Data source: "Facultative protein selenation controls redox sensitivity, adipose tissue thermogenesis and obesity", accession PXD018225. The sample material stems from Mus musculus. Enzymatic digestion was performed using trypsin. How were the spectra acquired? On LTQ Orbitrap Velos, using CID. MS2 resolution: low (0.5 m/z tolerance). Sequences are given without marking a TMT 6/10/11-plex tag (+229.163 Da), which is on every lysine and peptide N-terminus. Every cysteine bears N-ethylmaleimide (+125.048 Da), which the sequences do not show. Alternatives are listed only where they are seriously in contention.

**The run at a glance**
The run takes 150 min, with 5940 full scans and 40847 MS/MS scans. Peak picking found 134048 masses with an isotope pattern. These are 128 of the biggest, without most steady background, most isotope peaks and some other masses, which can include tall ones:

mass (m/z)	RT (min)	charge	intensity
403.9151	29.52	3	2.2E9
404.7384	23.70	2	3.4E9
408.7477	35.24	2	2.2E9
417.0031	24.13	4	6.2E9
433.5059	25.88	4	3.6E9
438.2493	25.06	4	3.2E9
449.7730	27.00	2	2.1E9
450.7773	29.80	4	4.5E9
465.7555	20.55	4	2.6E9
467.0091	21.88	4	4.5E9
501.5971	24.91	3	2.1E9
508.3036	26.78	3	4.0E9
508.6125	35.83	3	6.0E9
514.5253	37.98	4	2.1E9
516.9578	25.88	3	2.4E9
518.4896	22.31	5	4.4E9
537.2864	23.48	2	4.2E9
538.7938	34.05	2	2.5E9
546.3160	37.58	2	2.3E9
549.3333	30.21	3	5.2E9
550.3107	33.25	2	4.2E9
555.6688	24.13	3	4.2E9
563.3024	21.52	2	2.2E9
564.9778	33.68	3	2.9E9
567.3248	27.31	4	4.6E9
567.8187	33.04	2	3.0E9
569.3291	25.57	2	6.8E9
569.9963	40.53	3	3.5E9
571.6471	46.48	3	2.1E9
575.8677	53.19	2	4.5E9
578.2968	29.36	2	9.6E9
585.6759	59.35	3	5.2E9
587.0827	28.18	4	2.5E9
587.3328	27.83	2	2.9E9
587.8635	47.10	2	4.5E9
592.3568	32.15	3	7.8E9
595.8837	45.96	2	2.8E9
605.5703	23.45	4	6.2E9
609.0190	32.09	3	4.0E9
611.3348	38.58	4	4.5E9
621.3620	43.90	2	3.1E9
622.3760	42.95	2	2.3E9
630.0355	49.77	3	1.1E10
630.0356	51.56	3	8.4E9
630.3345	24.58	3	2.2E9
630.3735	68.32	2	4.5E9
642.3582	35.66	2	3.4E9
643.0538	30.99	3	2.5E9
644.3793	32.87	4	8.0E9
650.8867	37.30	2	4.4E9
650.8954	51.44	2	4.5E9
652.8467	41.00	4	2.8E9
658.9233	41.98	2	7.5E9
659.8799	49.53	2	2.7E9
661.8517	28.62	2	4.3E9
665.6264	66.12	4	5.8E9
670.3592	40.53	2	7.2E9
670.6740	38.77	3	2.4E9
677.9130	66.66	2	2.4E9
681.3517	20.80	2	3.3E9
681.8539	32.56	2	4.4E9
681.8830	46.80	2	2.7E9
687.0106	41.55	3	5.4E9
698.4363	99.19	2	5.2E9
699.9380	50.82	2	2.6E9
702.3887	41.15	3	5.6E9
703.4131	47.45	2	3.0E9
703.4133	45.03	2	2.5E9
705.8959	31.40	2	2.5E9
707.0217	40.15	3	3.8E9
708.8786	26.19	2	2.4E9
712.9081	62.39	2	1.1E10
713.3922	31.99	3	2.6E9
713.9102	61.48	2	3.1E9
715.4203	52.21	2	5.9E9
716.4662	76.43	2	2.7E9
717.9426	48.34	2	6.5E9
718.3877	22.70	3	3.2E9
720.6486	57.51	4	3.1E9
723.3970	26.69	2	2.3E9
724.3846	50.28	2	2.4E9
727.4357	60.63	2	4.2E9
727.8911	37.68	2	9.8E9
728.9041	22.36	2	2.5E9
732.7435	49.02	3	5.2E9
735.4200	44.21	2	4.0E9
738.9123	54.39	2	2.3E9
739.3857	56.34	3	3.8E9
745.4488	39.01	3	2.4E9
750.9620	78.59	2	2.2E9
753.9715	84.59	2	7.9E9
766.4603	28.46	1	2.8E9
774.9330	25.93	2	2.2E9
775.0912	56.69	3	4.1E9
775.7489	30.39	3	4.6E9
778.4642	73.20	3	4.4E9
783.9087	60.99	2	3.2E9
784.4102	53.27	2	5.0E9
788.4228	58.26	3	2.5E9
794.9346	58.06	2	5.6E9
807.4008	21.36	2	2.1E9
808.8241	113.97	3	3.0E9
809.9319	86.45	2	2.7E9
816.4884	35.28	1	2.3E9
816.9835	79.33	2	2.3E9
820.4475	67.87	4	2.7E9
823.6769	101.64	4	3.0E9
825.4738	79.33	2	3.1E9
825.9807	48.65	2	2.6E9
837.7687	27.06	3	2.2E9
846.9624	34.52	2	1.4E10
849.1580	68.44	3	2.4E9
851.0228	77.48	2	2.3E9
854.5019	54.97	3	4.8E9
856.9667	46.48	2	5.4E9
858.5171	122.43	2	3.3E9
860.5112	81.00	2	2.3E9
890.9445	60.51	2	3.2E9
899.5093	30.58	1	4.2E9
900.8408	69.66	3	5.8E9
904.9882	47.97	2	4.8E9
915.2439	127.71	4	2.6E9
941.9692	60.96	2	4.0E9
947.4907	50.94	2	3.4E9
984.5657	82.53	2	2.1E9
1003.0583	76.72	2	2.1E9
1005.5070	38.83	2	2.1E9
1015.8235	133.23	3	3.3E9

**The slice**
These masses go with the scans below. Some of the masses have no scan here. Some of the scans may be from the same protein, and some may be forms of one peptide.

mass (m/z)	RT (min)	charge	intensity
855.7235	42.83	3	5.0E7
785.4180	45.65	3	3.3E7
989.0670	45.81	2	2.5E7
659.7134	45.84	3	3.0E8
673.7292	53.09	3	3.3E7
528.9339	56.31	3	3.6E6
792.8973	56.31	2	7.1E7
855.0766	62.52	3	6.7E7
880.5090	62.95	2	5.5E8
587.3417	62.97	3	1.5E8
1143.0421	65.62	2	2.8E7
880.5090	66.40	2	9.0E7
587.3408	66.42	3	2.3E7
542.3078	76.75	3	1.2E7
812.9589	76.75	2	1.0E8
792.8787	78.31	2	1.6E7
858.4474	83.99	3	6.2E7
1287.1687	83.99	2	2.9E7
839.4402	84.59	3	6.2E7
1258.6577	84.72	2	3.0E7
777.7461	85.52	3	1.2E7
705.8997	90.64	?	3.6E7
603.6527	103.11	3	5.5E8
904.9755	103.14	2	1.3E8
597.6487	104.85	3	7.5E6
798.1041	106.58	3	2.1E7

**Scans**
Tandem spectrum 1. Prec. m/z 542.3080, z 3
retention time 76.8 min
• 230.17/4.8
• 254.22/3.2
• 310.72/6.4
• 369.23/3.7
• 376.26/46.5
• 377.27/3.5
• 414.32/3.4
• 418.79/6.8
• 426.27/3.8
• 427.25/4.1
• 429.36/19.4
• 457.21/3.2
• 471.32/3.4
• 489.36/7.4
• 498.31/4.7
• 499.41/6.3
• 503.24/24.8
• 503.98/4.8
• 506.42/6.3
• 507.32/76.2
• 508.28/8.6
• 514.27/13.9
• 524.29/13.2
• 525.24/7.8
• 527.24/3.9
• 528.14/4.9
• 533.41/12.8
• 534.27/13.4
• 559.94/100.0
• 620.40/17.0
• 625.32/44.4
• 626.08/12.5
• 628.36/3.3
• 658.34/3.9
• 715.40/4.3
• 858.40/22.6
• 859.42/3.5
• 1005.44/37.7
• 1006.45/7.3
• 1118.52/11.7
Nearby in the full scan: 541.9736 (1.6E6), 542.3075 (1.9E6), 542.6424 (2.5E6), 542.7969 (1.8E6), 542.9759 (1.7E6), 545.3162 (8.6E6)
Suggested sequence: GLVEDDFLMK, probability 0.99
Protein: Myotubularin-related protein 5 (Sbf1, Q6ZPE2)
Ion assignments: 559.94: b8 2+, 507.32: y2, 376.26: y1, 625.32: b9 2+, 1005.44: b7, 503.24: b7 2+, 858.40: b6, 620.40: y3, 1118.52: b8, 508.28: y2 isotope, 489.36: y2-H2O, 1006.45: b7 isotope, 310.72: y3 2+, 377.27: y1 isotope, 859.42: b6 isotope, 471.32: a3, 628.36: b4, 254.22: y2 2+

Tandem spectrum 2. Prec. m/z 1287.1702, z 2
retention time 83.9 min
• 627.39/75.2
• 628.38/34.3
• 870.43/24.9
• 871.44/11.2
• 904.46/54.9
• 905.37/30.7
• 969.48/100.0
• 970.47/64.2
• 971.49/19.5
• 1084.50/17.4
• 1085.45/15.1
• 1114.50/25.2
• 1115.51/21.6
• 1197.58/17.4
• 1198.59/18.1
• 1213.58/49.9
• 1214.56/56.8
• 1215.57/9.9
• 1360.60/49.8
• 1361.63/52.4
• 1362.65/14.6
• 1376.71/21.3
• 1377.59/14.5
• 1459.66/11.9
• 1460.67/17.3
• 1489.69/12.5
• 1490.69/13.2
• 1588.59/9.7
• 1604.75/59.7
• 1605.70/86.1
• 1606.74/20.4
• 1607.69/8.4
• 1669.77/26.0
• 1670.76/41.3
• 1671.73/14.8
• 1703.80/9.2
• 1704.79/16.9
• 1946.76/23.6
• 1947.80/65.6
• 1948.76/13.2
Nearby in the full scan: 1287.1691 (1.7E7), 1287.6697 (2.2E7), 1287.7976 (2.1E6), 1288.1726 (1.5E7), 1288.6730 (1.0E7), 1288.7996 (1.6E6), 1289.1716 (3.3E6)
Suggested sequence: GANSSSGNPLVYLDVGADGQPLGR, probability 0.90
Protein: Peptidyl-prolyl cis-trans isomerase F, mitochondrial (Ppif, Q99KR7)
Ion assignments: 969.48: y10, 627.39: y6, 970.47: y10 isotope, 1604.75: b14, 904.46: b8, 1361.63: y13 isotope, 1213.58: b11, 1360.60: y13, 628.38: y6 isotope, 905.37: b8 isotope, 1669.77: y16, 1114.50: b10, 870.43: y9, 1115.51: b10 isotope, 1376.71: b12, 1197.58: y12, 1084.50: y11, 1085.45: y11 isotope, 1377.59: b12 isotope, 1490.69: b13 isotope, 1489.69: b13, 1459.66: y14, 871.44: y9 isotope, 1703.80: b15

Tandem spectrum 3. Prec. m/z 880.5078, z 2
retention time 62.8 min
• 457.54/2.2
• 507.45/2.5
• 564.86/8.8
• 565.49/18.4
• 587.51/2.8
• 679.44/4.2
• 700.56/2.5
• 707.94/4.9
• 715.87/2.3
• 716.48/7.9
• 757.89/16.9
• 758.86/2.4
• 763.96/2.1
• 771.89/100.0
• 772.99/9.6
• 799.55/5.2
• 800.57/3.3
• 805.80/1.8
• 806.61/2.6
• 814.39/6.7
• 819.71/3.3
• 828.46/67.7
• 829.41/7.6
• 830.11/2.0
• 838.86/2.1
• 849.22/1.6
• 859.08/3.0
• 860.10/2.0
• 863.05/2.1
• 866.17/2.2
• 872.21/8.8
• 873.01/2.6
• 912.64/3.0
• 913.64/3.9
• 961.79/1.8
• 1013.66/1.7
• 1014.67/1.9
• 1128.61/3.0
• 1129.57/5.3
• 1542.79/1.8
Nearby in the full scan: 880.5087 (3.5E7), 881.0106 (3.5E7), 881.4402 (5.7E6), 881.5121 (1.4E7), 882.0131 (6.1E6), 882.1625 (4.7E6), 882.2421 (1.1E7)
Suggested sequence: KIVITDCGQLS, probability 0.99
Protein: Peptidyl-prolyl cis-trans isomerase F, mitochondrial (Ppif, Q99KR7)
Ion assignments: 771.89: b9 2+ or a3, 828.46: b10 2+, 564.86: b6 2+, 799.55: b3, 800.57: b3 isotope, 1128.61: b6, 912.64: b4, 587.51: b1, 700.56: b2, 1013.66: b5

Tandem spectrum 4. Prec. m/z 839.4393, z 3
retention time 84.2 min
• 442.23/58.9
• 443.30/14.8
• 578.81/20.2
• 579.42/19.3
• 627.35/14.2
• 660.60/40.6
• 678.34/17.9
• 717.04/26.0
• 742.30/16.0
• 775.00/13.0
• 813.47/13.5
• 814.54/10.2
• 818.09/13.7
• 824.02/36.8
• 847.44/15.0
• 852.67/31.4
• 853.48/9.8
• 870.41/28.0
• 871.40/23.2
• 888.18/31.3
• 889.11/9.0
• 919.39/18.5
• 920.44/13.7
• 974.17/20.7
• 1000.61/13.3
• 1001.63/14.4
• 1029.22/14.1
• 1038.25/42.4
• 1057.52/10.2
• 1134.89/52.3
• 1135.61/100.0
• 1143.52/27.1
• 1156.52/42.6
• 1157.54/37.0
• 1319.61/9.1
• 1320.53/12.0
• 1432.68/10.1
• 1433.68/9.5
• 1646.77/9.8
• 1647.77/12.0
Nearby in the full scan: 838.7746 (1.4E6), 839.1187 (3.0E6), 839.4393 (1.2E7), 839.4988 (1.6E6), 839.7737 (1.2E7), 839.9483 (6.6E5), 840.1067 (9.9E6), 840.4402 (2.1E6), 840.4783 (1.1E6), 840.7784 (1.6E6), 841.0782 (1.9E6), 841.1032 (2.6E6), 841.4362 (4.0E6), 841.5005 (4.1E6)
Against scan 2, the neutral mass is about 57.03 Da lighter. Recurring here: scan 2's y6 and y9. Shifted by that mass: scan 2's b8 to 847.44 (b7 here), b10 to 1057.52 (b9 here), b11 to 1156.52 (b10 here), b12 to 1319.61 (b11 here), b13 to 1432.68 (b12 here).
Suggested sequence: ANSSSGNPLVYLDVGADGQPLGR, probability 0.90
Protein: Peptidyl-prolyl cis-trans isomerase F, mitochondrial (Ppif, Q99KR7)
Ion assignments: 442.23: y4, 1156.52: b10, 1038.25: b19 2+, 660.60: b11 2+, 1157.54: b10 isotope, 824.02: b14 2+, 852.67: b15 2+, 888.18: b16 2+, 870.41: y9, 1143.52: b21 2+, 717.04: b12 2+, 974.17: b18 2+, 578.81: b10 2+, 742.30: y7, 847.44: b7, 443.30: y4 isotope, 627.35: y6, 1029.22: b19-H2O 2+, 813.47: y8, 1647.77: b14 isotope, 1057.52: b9, 1432.68: b12, 1646.77: b14, 1433.68: b12 isotope, 1319.61: b11

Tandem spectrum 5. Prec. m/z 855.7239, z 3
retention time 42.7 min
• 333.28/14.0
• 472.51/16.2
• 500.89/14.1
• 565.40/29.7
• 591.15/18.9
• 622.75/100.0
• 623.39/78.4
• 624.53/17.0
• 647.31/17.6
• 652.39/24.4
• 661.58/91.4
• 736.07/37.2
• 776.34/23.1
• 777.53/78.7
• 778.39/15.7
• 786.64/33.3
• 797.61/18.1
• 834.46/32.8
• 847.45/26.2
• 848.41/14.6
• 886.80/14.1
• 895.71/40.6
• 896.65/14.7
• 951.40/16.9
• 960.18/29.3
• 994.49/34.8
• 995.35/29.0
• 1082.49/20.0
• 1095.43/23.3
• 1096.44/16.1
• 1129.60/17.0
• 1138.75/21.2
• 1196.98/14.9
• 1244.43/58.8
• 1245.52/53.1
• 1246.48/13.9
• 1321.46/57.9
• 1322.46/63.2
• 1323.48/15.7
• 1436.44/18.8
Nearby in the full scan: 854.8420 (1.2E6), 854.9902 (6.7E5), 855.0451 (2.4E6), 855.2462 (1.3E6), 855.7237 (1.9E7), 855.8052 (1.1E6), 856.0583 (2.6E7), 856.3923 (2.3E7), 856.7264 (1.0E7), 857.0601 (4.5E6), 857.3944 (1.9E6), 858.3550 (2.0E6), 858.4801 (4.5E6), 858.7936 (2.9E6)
Suggested sequence: HLANMM[Oxidation]GEDPETFAEEDIDR, probability 0.65; else HLANM[Oxidation]MGEDPETFAEEDIDR, probability 0.35
The peaks do not settle the modification site.
Protein: Small ribosomal subunit protein uS9m (Mrps9, Q9D7N3)
Ion assignments, assuming the first: 622.75: b9 2+, 661.58: y11 2+, 777.53: b12-H2O 2+, 1244.43: b9, 1321.46: y11, 1245.52: b9 isotope, 895.71: b14 2+, 736.07: b11 2+, 994.49: y8, 786.64: b12 2+, 565.40: b8 2+, 960.18: b15 2+, 847.45: y7, 652.39: y11-H2O 2+, 1095.43: y9, 776.34: y6, 1138.75: b18 2+, 1436.44: y12, 647.31: y5, 1129.60: b8 or b18-H2O 2+, 472.51: b6 2+, 1096.44: y9 isotope, 848.41: y7 isotope, 500.89: b7 2+, 886.80: b14-NH3 2+ or b14-H2O 2+, 333.28: b4 2+

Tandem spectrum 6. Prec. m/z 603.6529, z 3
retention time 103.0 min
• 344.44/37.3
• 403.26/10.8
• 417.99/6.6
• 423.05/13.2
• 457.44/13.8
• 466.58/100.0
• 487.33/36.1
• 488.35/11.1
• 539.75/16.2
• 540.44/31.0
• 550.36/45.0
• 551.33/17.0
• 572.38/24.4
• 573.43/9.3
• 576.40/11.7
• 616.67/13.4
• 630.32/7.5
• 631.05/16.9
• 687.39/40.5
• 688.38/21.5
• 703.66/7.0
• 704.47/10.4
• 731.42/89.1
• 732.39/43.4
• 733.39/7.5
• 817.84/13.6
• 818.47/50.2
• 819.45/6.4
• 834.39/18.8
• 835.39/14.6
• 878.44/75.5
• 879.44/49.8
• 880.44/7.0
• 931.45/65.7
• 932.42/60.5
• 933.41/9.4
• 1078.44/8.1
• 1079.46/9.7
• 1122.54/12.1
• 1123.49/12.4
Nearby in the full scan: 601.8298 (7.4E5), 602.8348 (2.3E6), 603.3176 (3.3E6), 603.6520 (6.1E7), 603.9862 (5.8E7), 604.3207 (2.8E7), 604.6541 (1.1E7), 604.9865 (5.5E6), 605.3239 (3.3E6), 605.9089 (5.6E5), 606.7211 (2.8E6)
Suggested sequence: EQLMFPFHFLDR, probability 0.99
Protein: Small ribosomal subunit protein uS9m (Mrps9, Q9D7N3)
Ion assignments: 466.58: y7 2+, 731.42: b4, 878.44: b5, 931.45: y7, 879.44: b5 isotope, 550.36: y4, 732.39: b4 isotope, 687.39: y5, 344.44: y5 2+, 487.33: b2, 572.38: a3, 688.38: y5 isotope, 834.39: y6, 551.33: y4 isotope, 539.75: y8 2+, 457.44: y7-H2O 2+, 817.84: b11 2+, 1122.54: b7, 403.26: y3, 1078.44: y8, 630.32: b8 2+, 417.99: y6 2+

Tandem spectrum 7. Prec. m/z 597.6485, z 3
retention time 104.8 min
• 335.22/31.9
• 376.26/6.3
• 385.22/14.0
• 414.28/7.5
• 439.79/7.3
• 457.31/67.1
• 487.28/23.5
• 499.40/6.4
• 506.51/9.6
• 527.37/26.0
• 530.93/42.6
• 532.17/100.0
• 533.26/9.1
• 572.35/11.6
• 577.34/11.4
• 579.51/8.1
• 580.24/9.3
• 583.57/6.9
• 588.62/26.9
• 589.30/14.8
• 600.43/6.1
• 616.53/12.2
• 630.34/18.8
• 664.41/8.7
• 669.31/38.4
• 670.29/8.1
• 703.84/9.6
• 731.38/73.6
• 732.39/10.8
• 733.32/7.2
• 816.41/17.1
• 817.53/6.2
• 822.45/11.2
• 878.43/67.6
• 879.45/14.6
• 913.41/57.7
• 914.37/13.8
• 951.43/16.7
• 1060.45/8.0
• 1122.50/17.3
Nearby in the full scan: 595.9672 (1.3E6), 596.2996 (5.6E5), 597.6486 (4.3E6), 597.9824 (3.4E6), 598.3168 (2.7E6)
Compared with scan 6, this peptide measures about 18.01 Da lighter. Shared peaks include that scan's b2, b4, b5, b7 and b8 2+. Moved by the same mass, divided by the ion's charge: scan 6's y3 to 385.22, y4 to 532.17, y5 to 669.31, y5 2+ to 335.22, y6 to 816.41.
Suggested sequence: EQLMFPFHFLD[Dehydrated]R, probability 0.85
Protein: Small ribosomal subunit protein uS9m (Mrps9, Q9D7N3)
Ion assignments: 532.17: y4, 731.38: b4, 878.43: b5, 457.31: y7 2+, 913.41: y7, 530.93: y8 2+, 669.31: y5, 335.22: y5 2+, 487.28: b2, 630.34: b8 2+, 1122.50: b7, 816.41: y6, 879.45: b5 isotope, 385.22: y3, 914.37: y7 isotope, 572.35: a3, 732.39: b4 isotope, 703.84: b9 2+, 533.26: y4 isotope, 670.29: y5 isotope, 1060.45: y8, 439.79: b5 2+, 817.53: y6 isotope, 600.43: b3

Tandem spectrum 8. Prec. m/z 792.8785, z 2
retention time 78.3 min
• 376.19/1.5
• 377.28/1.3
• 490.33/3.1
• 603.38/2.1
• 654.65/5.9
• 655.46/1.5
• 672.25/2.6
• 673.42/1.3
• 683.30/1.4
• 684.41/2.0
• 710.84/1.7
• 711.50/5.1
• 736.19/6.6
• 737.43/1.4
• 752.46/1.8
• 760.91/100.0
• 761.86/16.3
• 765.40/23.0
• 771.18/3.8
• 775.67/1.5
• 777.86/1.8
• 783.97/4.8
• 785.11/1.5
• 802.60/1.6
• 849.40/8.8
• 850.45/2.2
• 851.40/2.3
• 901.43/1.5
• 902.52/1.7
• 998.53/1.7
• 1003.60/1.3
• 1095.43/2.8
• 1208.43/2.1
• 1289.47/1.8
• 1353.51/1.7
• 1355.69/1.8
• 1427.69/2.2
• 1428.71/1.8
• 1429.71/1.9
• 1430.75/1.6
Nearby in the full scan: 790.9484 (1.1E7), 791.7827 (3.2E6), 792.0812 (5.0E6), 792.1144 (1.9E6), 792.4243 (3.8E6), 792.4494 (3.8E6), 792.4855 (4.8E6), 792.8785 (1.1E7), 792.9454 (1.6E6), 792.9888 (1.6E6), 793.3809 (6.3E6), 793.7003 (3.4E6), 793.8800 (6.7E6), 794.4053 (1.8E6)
Suggested sequence: FILMDCM[Oxidation]EGR, probability 0.90
Protein: Ragulator complex protein LAMTOR2 (Lamtor2, Q9JHS3)
Ion assignments: 849.40: b5, 736.19: y5, 783.97: p-H2O 2+, 490.33: b2, 1095.43: y8, 851.40: y6, 850.45: b5 isotope, 1208.43: y9, 603.38: b3

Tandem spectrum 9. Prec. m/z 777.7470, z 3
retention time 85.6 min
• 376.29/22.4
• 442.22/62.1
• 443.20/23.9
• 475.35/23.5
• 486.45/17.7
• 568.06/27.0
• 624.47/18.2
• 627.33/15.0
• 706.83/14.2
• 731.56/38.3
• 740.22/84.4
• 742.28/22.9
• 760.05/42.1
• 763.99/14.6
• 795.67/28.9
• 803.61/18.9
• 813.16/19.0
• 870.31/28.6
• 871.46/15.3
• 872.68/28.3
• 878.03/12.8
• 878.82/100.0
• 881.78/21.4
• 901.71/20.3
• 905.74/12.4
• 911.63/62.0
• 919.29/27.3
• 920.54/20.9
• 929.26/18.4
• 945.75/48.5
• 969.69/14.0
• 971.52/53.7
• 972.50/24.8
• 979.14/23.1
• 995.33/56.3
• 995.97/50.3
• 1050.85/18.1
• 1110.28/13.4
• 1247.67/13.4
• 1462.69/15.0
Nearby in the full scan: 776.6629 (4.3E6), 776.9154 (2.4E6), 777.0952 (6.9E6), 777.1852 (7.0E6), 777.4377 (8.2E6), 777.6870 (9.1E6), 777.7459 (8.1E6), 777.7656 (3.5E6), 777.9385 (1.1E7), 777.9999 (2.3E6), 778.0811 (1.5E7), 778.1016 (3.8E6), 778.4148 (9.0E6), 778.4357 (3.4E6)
Against scan 4, the neutral mass is about 185.08 Da lighter. The peaks in common include scan 4's y4, y6, y7, y8 and y9. Moved by the same mass, divided by the ion's charge: scan 4's b10 to 971.52 (b8 here), b10 2+ to 486.45 (b8 2+ here), b12 to 1247.67 (b10 here), b12 2+ to 624.47 (b10 2+ here), b14 2+ to 731.56 (b12 2+ here).
Suggested sequence: SSSGNPLVYLDVGADGQPLGR, probability 0.99
Protein: Peptidyl-prolyl cis-trans isomerase F, mitochondrial (Ppif, Q99KR7)
Ion assignments: 442.22: y4, 971.52: b8, 945.75: b17 2+, 760.05: b13 2+, 731.56: b12 2+, 795.67: b14 2+, 870.31: y9, 972.50: b8 isotope, 443.20: y4 isotope, 742.28: y7, 376.29: a2, 881.78: b16 2+, 813.16: y8, 624.47: b10 2+, 1050.85: b19 2+, 486.45: b8 2+, 871.46: y9 isotope, 627.33: y6, 969.69: y10, 1247.67: b10

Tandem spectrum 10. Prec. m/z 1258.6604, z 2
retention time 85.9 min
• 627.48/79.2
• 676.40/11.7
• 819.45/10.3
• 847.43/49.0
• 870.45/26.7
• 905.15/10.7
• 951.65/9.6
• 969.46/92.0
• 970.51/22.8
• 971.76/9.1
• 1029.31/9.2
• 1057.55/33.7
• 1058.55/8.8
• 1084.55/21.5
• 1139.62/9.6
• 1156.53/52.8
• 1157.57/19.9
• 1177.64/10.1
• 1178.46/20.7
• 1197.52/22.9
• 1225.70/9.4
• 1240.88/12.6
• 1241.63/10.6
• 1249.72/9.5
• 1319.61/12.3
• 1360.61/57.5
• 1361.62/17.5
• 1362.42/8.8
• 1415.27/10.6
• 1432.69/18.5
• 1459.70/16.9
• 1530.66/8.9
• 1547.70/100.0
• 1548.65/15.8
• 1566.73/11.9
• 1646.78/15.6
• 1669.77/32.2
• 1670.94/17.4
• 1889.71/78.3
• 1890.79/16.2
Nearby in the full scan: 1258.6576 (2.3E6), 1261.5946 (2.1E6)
Same neutral mass as scan 4, in a different charge state, but 2 min later. Shared peaks include scan 4's b7, b9, b10, b11, b12, b14, y6 and y9.
Suggested sequence: ANSSSGNPLVYLDVGADGQPLGR, probability 0.90
Protein: Peptidyl-prolyl cis-trans isomerase F, mitochondrial (Ppif, Q99KR7)
Ion assignments: 1547.70: b13, 969.46: y10, 627.48: y6, 1889.71: b17, 1360.61: y13, 1156.53: b10, 847.43: b7, 1057.55: b9, 1669.77: y16, 870.45: y9, 1197.52: y12, 970.51: y10 isotope, 1084.55: y11, 1157.57: b10 isotope, 1432.69: b12, 1361.62: y13 isotope, 1670.94: y16 isotope, 1459.70: y14, 1890.79: b17 isotope, 1548.65: b13 isotope, 1646.78: b14, 1319.61: b11, 676.40: b5, 819.45: a7, 1139.62: b10-NH3, 1249.72: p-H2O 2+, 1530.66: b13-NH3, 1058.55: b9 isotope

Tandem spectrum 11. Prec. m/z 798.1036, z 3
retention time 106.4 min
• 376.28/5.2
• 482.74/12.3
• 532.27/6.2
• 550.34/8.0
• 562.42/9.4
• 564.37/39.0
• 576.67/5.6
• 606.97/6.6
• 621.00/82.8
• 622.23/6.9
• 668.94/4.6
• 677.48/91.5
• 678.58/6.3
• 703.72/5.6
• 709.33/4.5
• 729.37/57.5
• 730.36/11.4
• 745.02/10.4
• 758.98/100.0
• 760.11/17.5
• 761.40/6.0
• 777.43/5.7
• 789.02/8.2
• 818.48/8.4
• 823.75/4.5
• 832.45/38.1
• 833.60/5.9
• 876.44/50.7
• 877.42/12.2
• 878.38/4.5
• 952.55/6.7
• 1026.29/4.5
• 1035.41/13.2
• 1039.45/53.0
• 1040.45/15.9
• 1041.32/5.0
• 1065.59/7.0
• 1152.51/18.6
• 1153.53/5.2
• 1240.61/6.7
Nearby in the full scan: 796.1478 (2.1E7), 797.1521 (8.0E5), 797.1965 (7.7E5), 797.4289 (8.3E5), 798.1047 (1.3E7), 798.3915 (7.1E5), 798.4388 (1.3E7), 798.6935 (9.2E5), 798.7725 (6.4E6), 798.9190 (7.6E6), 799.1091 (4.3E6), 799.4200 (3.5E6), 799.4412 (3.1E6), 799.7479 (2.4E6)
Suggested sequence: IHVNGVDYLIYFPITQDR, probability 0.90
Protein: Small ribosomal subunit protein uS9m (Mrps9, Q9D7N3)
Ion assignments: 758.98: b11 2+, 677.48: b10 2+, 621.00: b9 2+, 729.37: y6, 1039.45: y8, 876.44: y7, 564.37: b8 2+, 832.45: b12 2+, 1152.51: y9, 1040.45: y8 isotope, 482.74: b7 2+, 877.42: y7 isotope, 730.36: y6 isotope, 1240.61: b9, 576.67: y9 2+, 1153.53: y9 isotope

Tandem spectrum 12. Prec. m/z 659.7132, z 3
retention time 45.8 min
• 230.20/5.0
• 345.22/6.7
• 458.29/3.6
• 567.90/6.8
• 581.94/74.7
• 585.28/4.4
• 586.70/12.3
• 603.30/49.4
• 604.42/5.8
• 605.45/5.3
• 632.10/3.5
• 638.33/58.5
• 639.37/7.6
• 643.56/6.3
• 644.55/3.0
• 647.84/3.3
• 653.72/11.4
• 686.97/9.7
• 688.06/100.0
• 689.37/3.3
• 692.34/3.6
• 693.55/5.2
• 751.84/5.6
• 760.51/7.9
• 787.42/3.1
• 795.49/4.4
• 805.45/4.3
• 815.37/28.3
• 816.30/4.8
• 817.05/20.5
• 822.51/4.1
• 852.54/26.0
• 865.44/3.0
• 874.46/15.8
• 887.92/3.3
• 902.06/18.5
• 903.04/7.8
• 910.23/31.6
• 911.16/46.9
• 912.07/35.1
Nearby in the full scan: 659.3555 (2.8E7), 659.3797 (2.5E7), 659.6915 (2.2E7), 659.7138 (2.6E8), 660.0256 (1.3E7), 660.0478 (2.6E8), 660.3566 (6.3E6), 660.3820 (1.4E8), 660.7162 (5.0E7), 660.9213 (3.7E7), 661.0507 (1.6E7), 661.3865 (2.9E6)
Suggested sequence: DLFSLKPDQSNVR, probability 0.99
Protein: Solute carrier family 12 member 7 (Slc12a7, Q9WVL3)
Ion assignments: 688.06: b8 2+, 581.94: b6 2+, 603.30: y5, 815.37: y7, 852.54: b11 2+, 817.05: y12 2+, 902.06: b12 2+, 586.70: y8 2+, 653.72: p-H2O 3+, 686.97: y10 2+, 760.51: y11 2+, 345.22: b1, 643.56: y9 2+, 604.42: y5 isotope, 816.30: y7 isotope, 585.28: y5-H2O, 795.49: b10 2+, 805.45: b5, 692.34: b4, 787.42: b5-H2O

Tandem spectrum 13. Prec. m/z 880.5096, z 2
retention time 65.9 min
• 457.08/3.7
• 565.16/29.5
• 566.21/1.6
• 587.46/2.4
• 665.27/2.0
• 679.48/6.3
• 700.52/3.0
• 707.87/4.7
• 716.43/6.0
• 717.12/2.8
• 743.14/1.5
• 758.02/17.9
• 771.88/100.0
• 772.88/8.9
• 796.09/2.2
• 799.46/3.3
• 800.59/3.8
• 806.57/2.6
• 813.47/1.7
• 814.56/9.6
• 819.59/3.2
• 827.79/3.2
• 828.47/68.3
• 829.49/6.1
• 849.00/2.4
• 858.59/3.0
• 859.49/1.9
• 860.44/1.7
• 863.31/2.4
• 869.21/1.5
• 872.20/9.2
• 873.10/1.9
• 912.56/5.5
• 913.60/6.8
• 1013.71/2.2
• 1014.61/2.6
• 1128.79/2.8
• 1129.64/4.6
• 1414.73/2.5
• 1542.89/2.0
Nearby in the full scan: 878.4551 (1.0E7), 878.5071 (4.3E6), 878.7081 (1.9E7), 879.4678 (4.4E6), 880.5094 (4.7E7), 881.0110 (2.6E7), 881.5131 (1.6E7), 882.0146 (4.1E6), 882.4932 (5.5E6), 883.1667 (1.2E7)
The same precursor as scan 3, but 3 min later. The peaks in common include scan 3's b1, b2, b3, b4, b5, b6, b6 2+ and b10 2+.
Suggested sequence: KIVITDCGQLS, probability 0.99
Protein: Peptidyl-prolyl cis-trans isomerase F, mitochondrial (Ppif, Q99KR7)
Ion assignments: 771.88: b9 2+ or a3, 828.47: b10 2+, 565.16: b6 2+, 912.56: b4, 799.46: b3, 700.52: b2, 1128.79: b6, 587.46: b1, 1013.71: b5

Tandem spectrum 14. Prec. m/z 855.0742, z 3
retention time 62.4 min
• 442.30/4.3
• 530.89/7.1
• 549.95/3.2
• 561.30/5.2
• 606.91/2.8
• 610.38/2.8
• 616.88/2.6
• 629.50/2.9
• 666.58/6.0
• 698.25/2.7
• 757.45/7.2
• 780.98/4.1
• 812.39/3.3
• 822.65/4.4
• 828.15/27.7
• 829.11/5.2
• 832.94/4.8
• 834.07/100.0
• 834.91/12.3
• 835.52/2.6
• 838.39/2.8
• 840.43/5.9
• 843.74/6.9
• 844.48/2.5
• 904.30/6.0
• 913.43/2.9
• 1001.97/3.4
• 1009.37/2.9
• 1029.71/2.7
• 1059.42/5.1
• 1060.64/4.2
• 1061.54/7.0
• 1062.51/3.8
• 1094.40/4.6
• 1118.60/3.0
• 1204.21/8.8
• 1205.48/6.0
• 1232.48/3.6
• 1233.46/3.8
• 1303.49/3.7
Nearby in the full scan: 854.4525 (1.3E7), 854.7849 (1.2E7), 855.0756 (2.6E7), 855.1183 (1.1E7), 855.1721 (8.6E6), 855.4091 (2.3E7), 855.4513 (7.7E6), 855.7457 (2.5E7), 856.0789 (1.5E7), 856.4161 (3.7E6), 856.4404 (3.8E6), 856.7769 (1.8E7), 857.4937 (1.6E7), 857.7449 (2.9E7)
Suggested sequence: VIPAFM[Oxidation]CQAGDFTNHNGTGGR, probability 0.99
Protein: Peptidyl-prolyl cis-trans isomerase F, mitochondrial (Ppif, Q99KR7)
Ion assignments: 757.45: b5, 530.89: y10 2+, 1061.54: y19 2+, 561.30: y6, 442.30: b2, 1303.49: y13, 1232.48: y12, 1001.97: b15 2+, 812.39: y8, 913.43: y9, 610.38: b4, 698.25: y7, 616.88: y12 2+

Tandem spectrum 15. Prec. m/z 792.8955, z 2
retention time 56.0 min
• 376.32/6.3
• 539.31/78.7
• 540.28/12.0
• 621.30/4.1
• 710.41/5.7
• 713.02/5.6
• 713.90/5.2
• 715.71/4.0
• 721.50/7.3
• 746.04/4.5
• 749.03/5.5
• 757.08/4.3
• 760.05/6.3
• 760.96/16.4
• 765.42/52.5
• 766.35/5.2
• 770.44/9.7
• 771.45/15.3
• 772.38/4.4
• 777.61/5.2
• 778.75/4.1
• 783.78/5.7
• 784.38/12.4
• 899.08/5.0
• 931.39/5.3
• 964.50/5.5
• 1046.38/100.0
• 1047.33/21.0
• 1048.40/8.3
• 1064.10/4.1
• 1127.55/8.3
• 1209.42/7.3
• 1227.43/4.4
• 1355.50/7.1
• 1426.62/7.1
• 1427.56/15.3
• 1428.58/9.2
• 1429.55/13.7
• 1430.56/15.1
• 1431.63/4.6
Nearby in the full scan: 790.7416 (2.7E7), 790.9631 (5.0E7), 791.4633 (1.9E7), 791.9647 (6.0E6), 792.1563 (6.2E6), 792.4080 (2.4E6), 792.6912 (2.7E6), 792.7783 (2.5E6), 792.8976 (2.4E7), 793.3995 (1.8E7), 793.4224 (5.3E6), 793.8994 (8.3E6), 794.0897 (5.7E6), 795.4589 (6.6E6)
Suggested sequence: CYYFDYK, probability 0.99
Protein: 26S proteasome non-ATPase regulatory subunit 8 (Psmd8, Q9CX56)
Ion assignments: 1046.38: b5, 539.31: y2, 1047.33: b5 isotope, 540.28: y2 isotope, 1127.55: y6, 1209.42: b6, 376.32: y1, 783.78: p-H2O 2+, 964.50: y5, 931.39: b4, 621.30: b2

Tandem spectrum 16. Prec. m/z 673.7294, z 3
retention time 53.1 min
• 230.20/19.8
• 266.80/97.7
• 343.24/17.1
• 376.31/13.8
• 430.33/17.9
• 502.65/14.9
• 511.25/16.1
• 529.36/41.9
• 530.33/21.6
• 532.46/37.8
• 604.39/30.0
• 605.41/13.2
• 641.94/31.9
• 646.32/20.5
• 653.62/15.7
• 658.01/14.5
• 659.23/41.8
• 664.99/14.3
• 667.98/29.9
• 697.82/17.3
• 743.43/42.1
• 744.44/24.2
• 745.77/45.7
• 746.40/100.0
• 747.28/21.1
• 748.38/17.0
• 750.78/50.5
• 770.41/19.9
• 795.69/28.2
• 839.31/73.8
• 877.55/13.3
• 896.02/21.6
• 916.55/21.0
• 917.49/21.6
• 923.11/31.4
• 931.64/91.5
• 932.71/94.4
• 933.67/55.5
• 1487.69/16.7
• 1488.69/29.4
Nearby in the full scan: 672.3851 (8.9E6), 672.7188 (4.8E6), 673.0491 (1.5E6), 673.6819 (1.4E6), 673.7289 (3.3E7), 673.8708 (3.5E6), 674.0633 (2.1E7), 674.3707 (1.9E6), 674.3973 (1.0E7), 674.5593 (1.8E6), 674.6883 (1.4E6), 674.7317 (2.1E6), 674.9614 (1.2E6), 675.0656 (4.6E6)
Suggested sequence: LSVPSGFSVTAPDKR, probability 0.99
Protein: Anion exchange protein 2 (Slc4a2, P13808)
Ion assignments: 746.40: y12 2+, 266.80: y2 2+, 839.31: y14 2+, 529.36: b3, 532.46: y2, 923.11: b14 2+, 667.98: p-H2O 3+, 795.69: y13 2+, 917.49: b7, 916.55: y6, 770.41: b6, 430.33: b2, 697.82: y11 2+, 343.24: b1, 1487.69: b13, 511.25: b3-H2O, 502.65: b8 2+

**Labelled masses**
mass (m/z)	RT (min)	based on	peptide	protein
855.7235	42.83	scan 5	HLANMM[Oxidation]GEDPETFAEEDIDR (site uncertain)	Mrps9
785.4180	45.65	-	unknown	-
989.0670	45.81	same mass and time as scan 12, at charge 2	DLFSLKPDQSNVR	Slc12a7
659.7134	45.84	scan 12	DLFSLKPDQSNVR	Slc12a7
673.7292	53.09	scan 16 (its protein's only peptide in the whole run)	LSVPSGFSVTAPDKR	Slc4a2 (rests on one peptide)
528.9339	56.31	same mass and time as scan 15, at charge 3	CYYFDYK	Psmd8
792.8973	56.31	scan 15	CYYFDYK	Psmd8
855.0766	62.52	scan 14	VIPAFM[Oxidation]CQAGDFTNHNGTGGR	Ppif
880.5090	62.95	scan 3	KIVITDCGQLS	Ppif
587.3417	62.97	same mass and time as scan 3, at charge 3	KIVITDCGQLS	Ppif
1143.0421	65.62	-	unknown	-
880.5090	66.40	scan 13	KIVITDCGQLS	Ppif
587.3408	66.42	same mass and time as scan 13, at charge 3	KIVITDCGQLS	Ppif
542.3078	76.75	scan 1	GLVEDDFLMK	Sbf1
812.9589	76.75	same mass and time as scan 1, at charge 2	GLVEDDFLMK	Sbf1
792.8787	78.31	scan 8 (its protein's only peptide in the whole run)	FILMDCM[Oxidation]EGR	Lamtor2 (rests on one peptide)
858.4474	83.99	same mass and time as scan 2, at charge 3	GANSSSGNPLVYLDVGADGQPLGR	Ppif
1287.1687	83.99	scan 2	GANSSSGNPLVYLDVGADGQPLGR	Ppif
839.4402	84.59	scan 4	ANSSSGNPLVYLDVGADGQPLGR	Ppif
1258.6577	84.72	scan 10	ANSSSGNPLVYLDVGADGQPLGR	Ppif
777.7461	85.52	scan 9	SSSGNPLVYLDVGADGQPLGR	Ppif
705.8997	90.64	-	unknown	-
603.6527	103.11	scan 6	EQLMFPFHFLDR	Mrps9
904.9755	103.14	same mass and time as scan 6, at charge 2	EQLMFPFHFLDR	Mrps9
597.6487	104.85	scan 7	EQLMFPFHFLD[Dehydrated]R	Mrps9
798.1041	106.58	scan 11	IHVNGVDYLIYFPITQDR	Mrps9

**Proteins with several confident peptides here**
- Scans 2, 3, 4, 9, 10, 13 and 14: 5 peptides of Peptidyl-prolyl cis-trans isomerase F, mitochondrial (Ppif, Q99KR7). These scans cover residues 37-60, 97-117 and 196-206 of its 206 residues.
- Scans 5, 6, 7 and 11: 3 peptides of Small ribosomal subunit protein uS9m (Mrps9, Q9D7N3). These scans cover residues 87-106 and 287-316 of its 390 residues.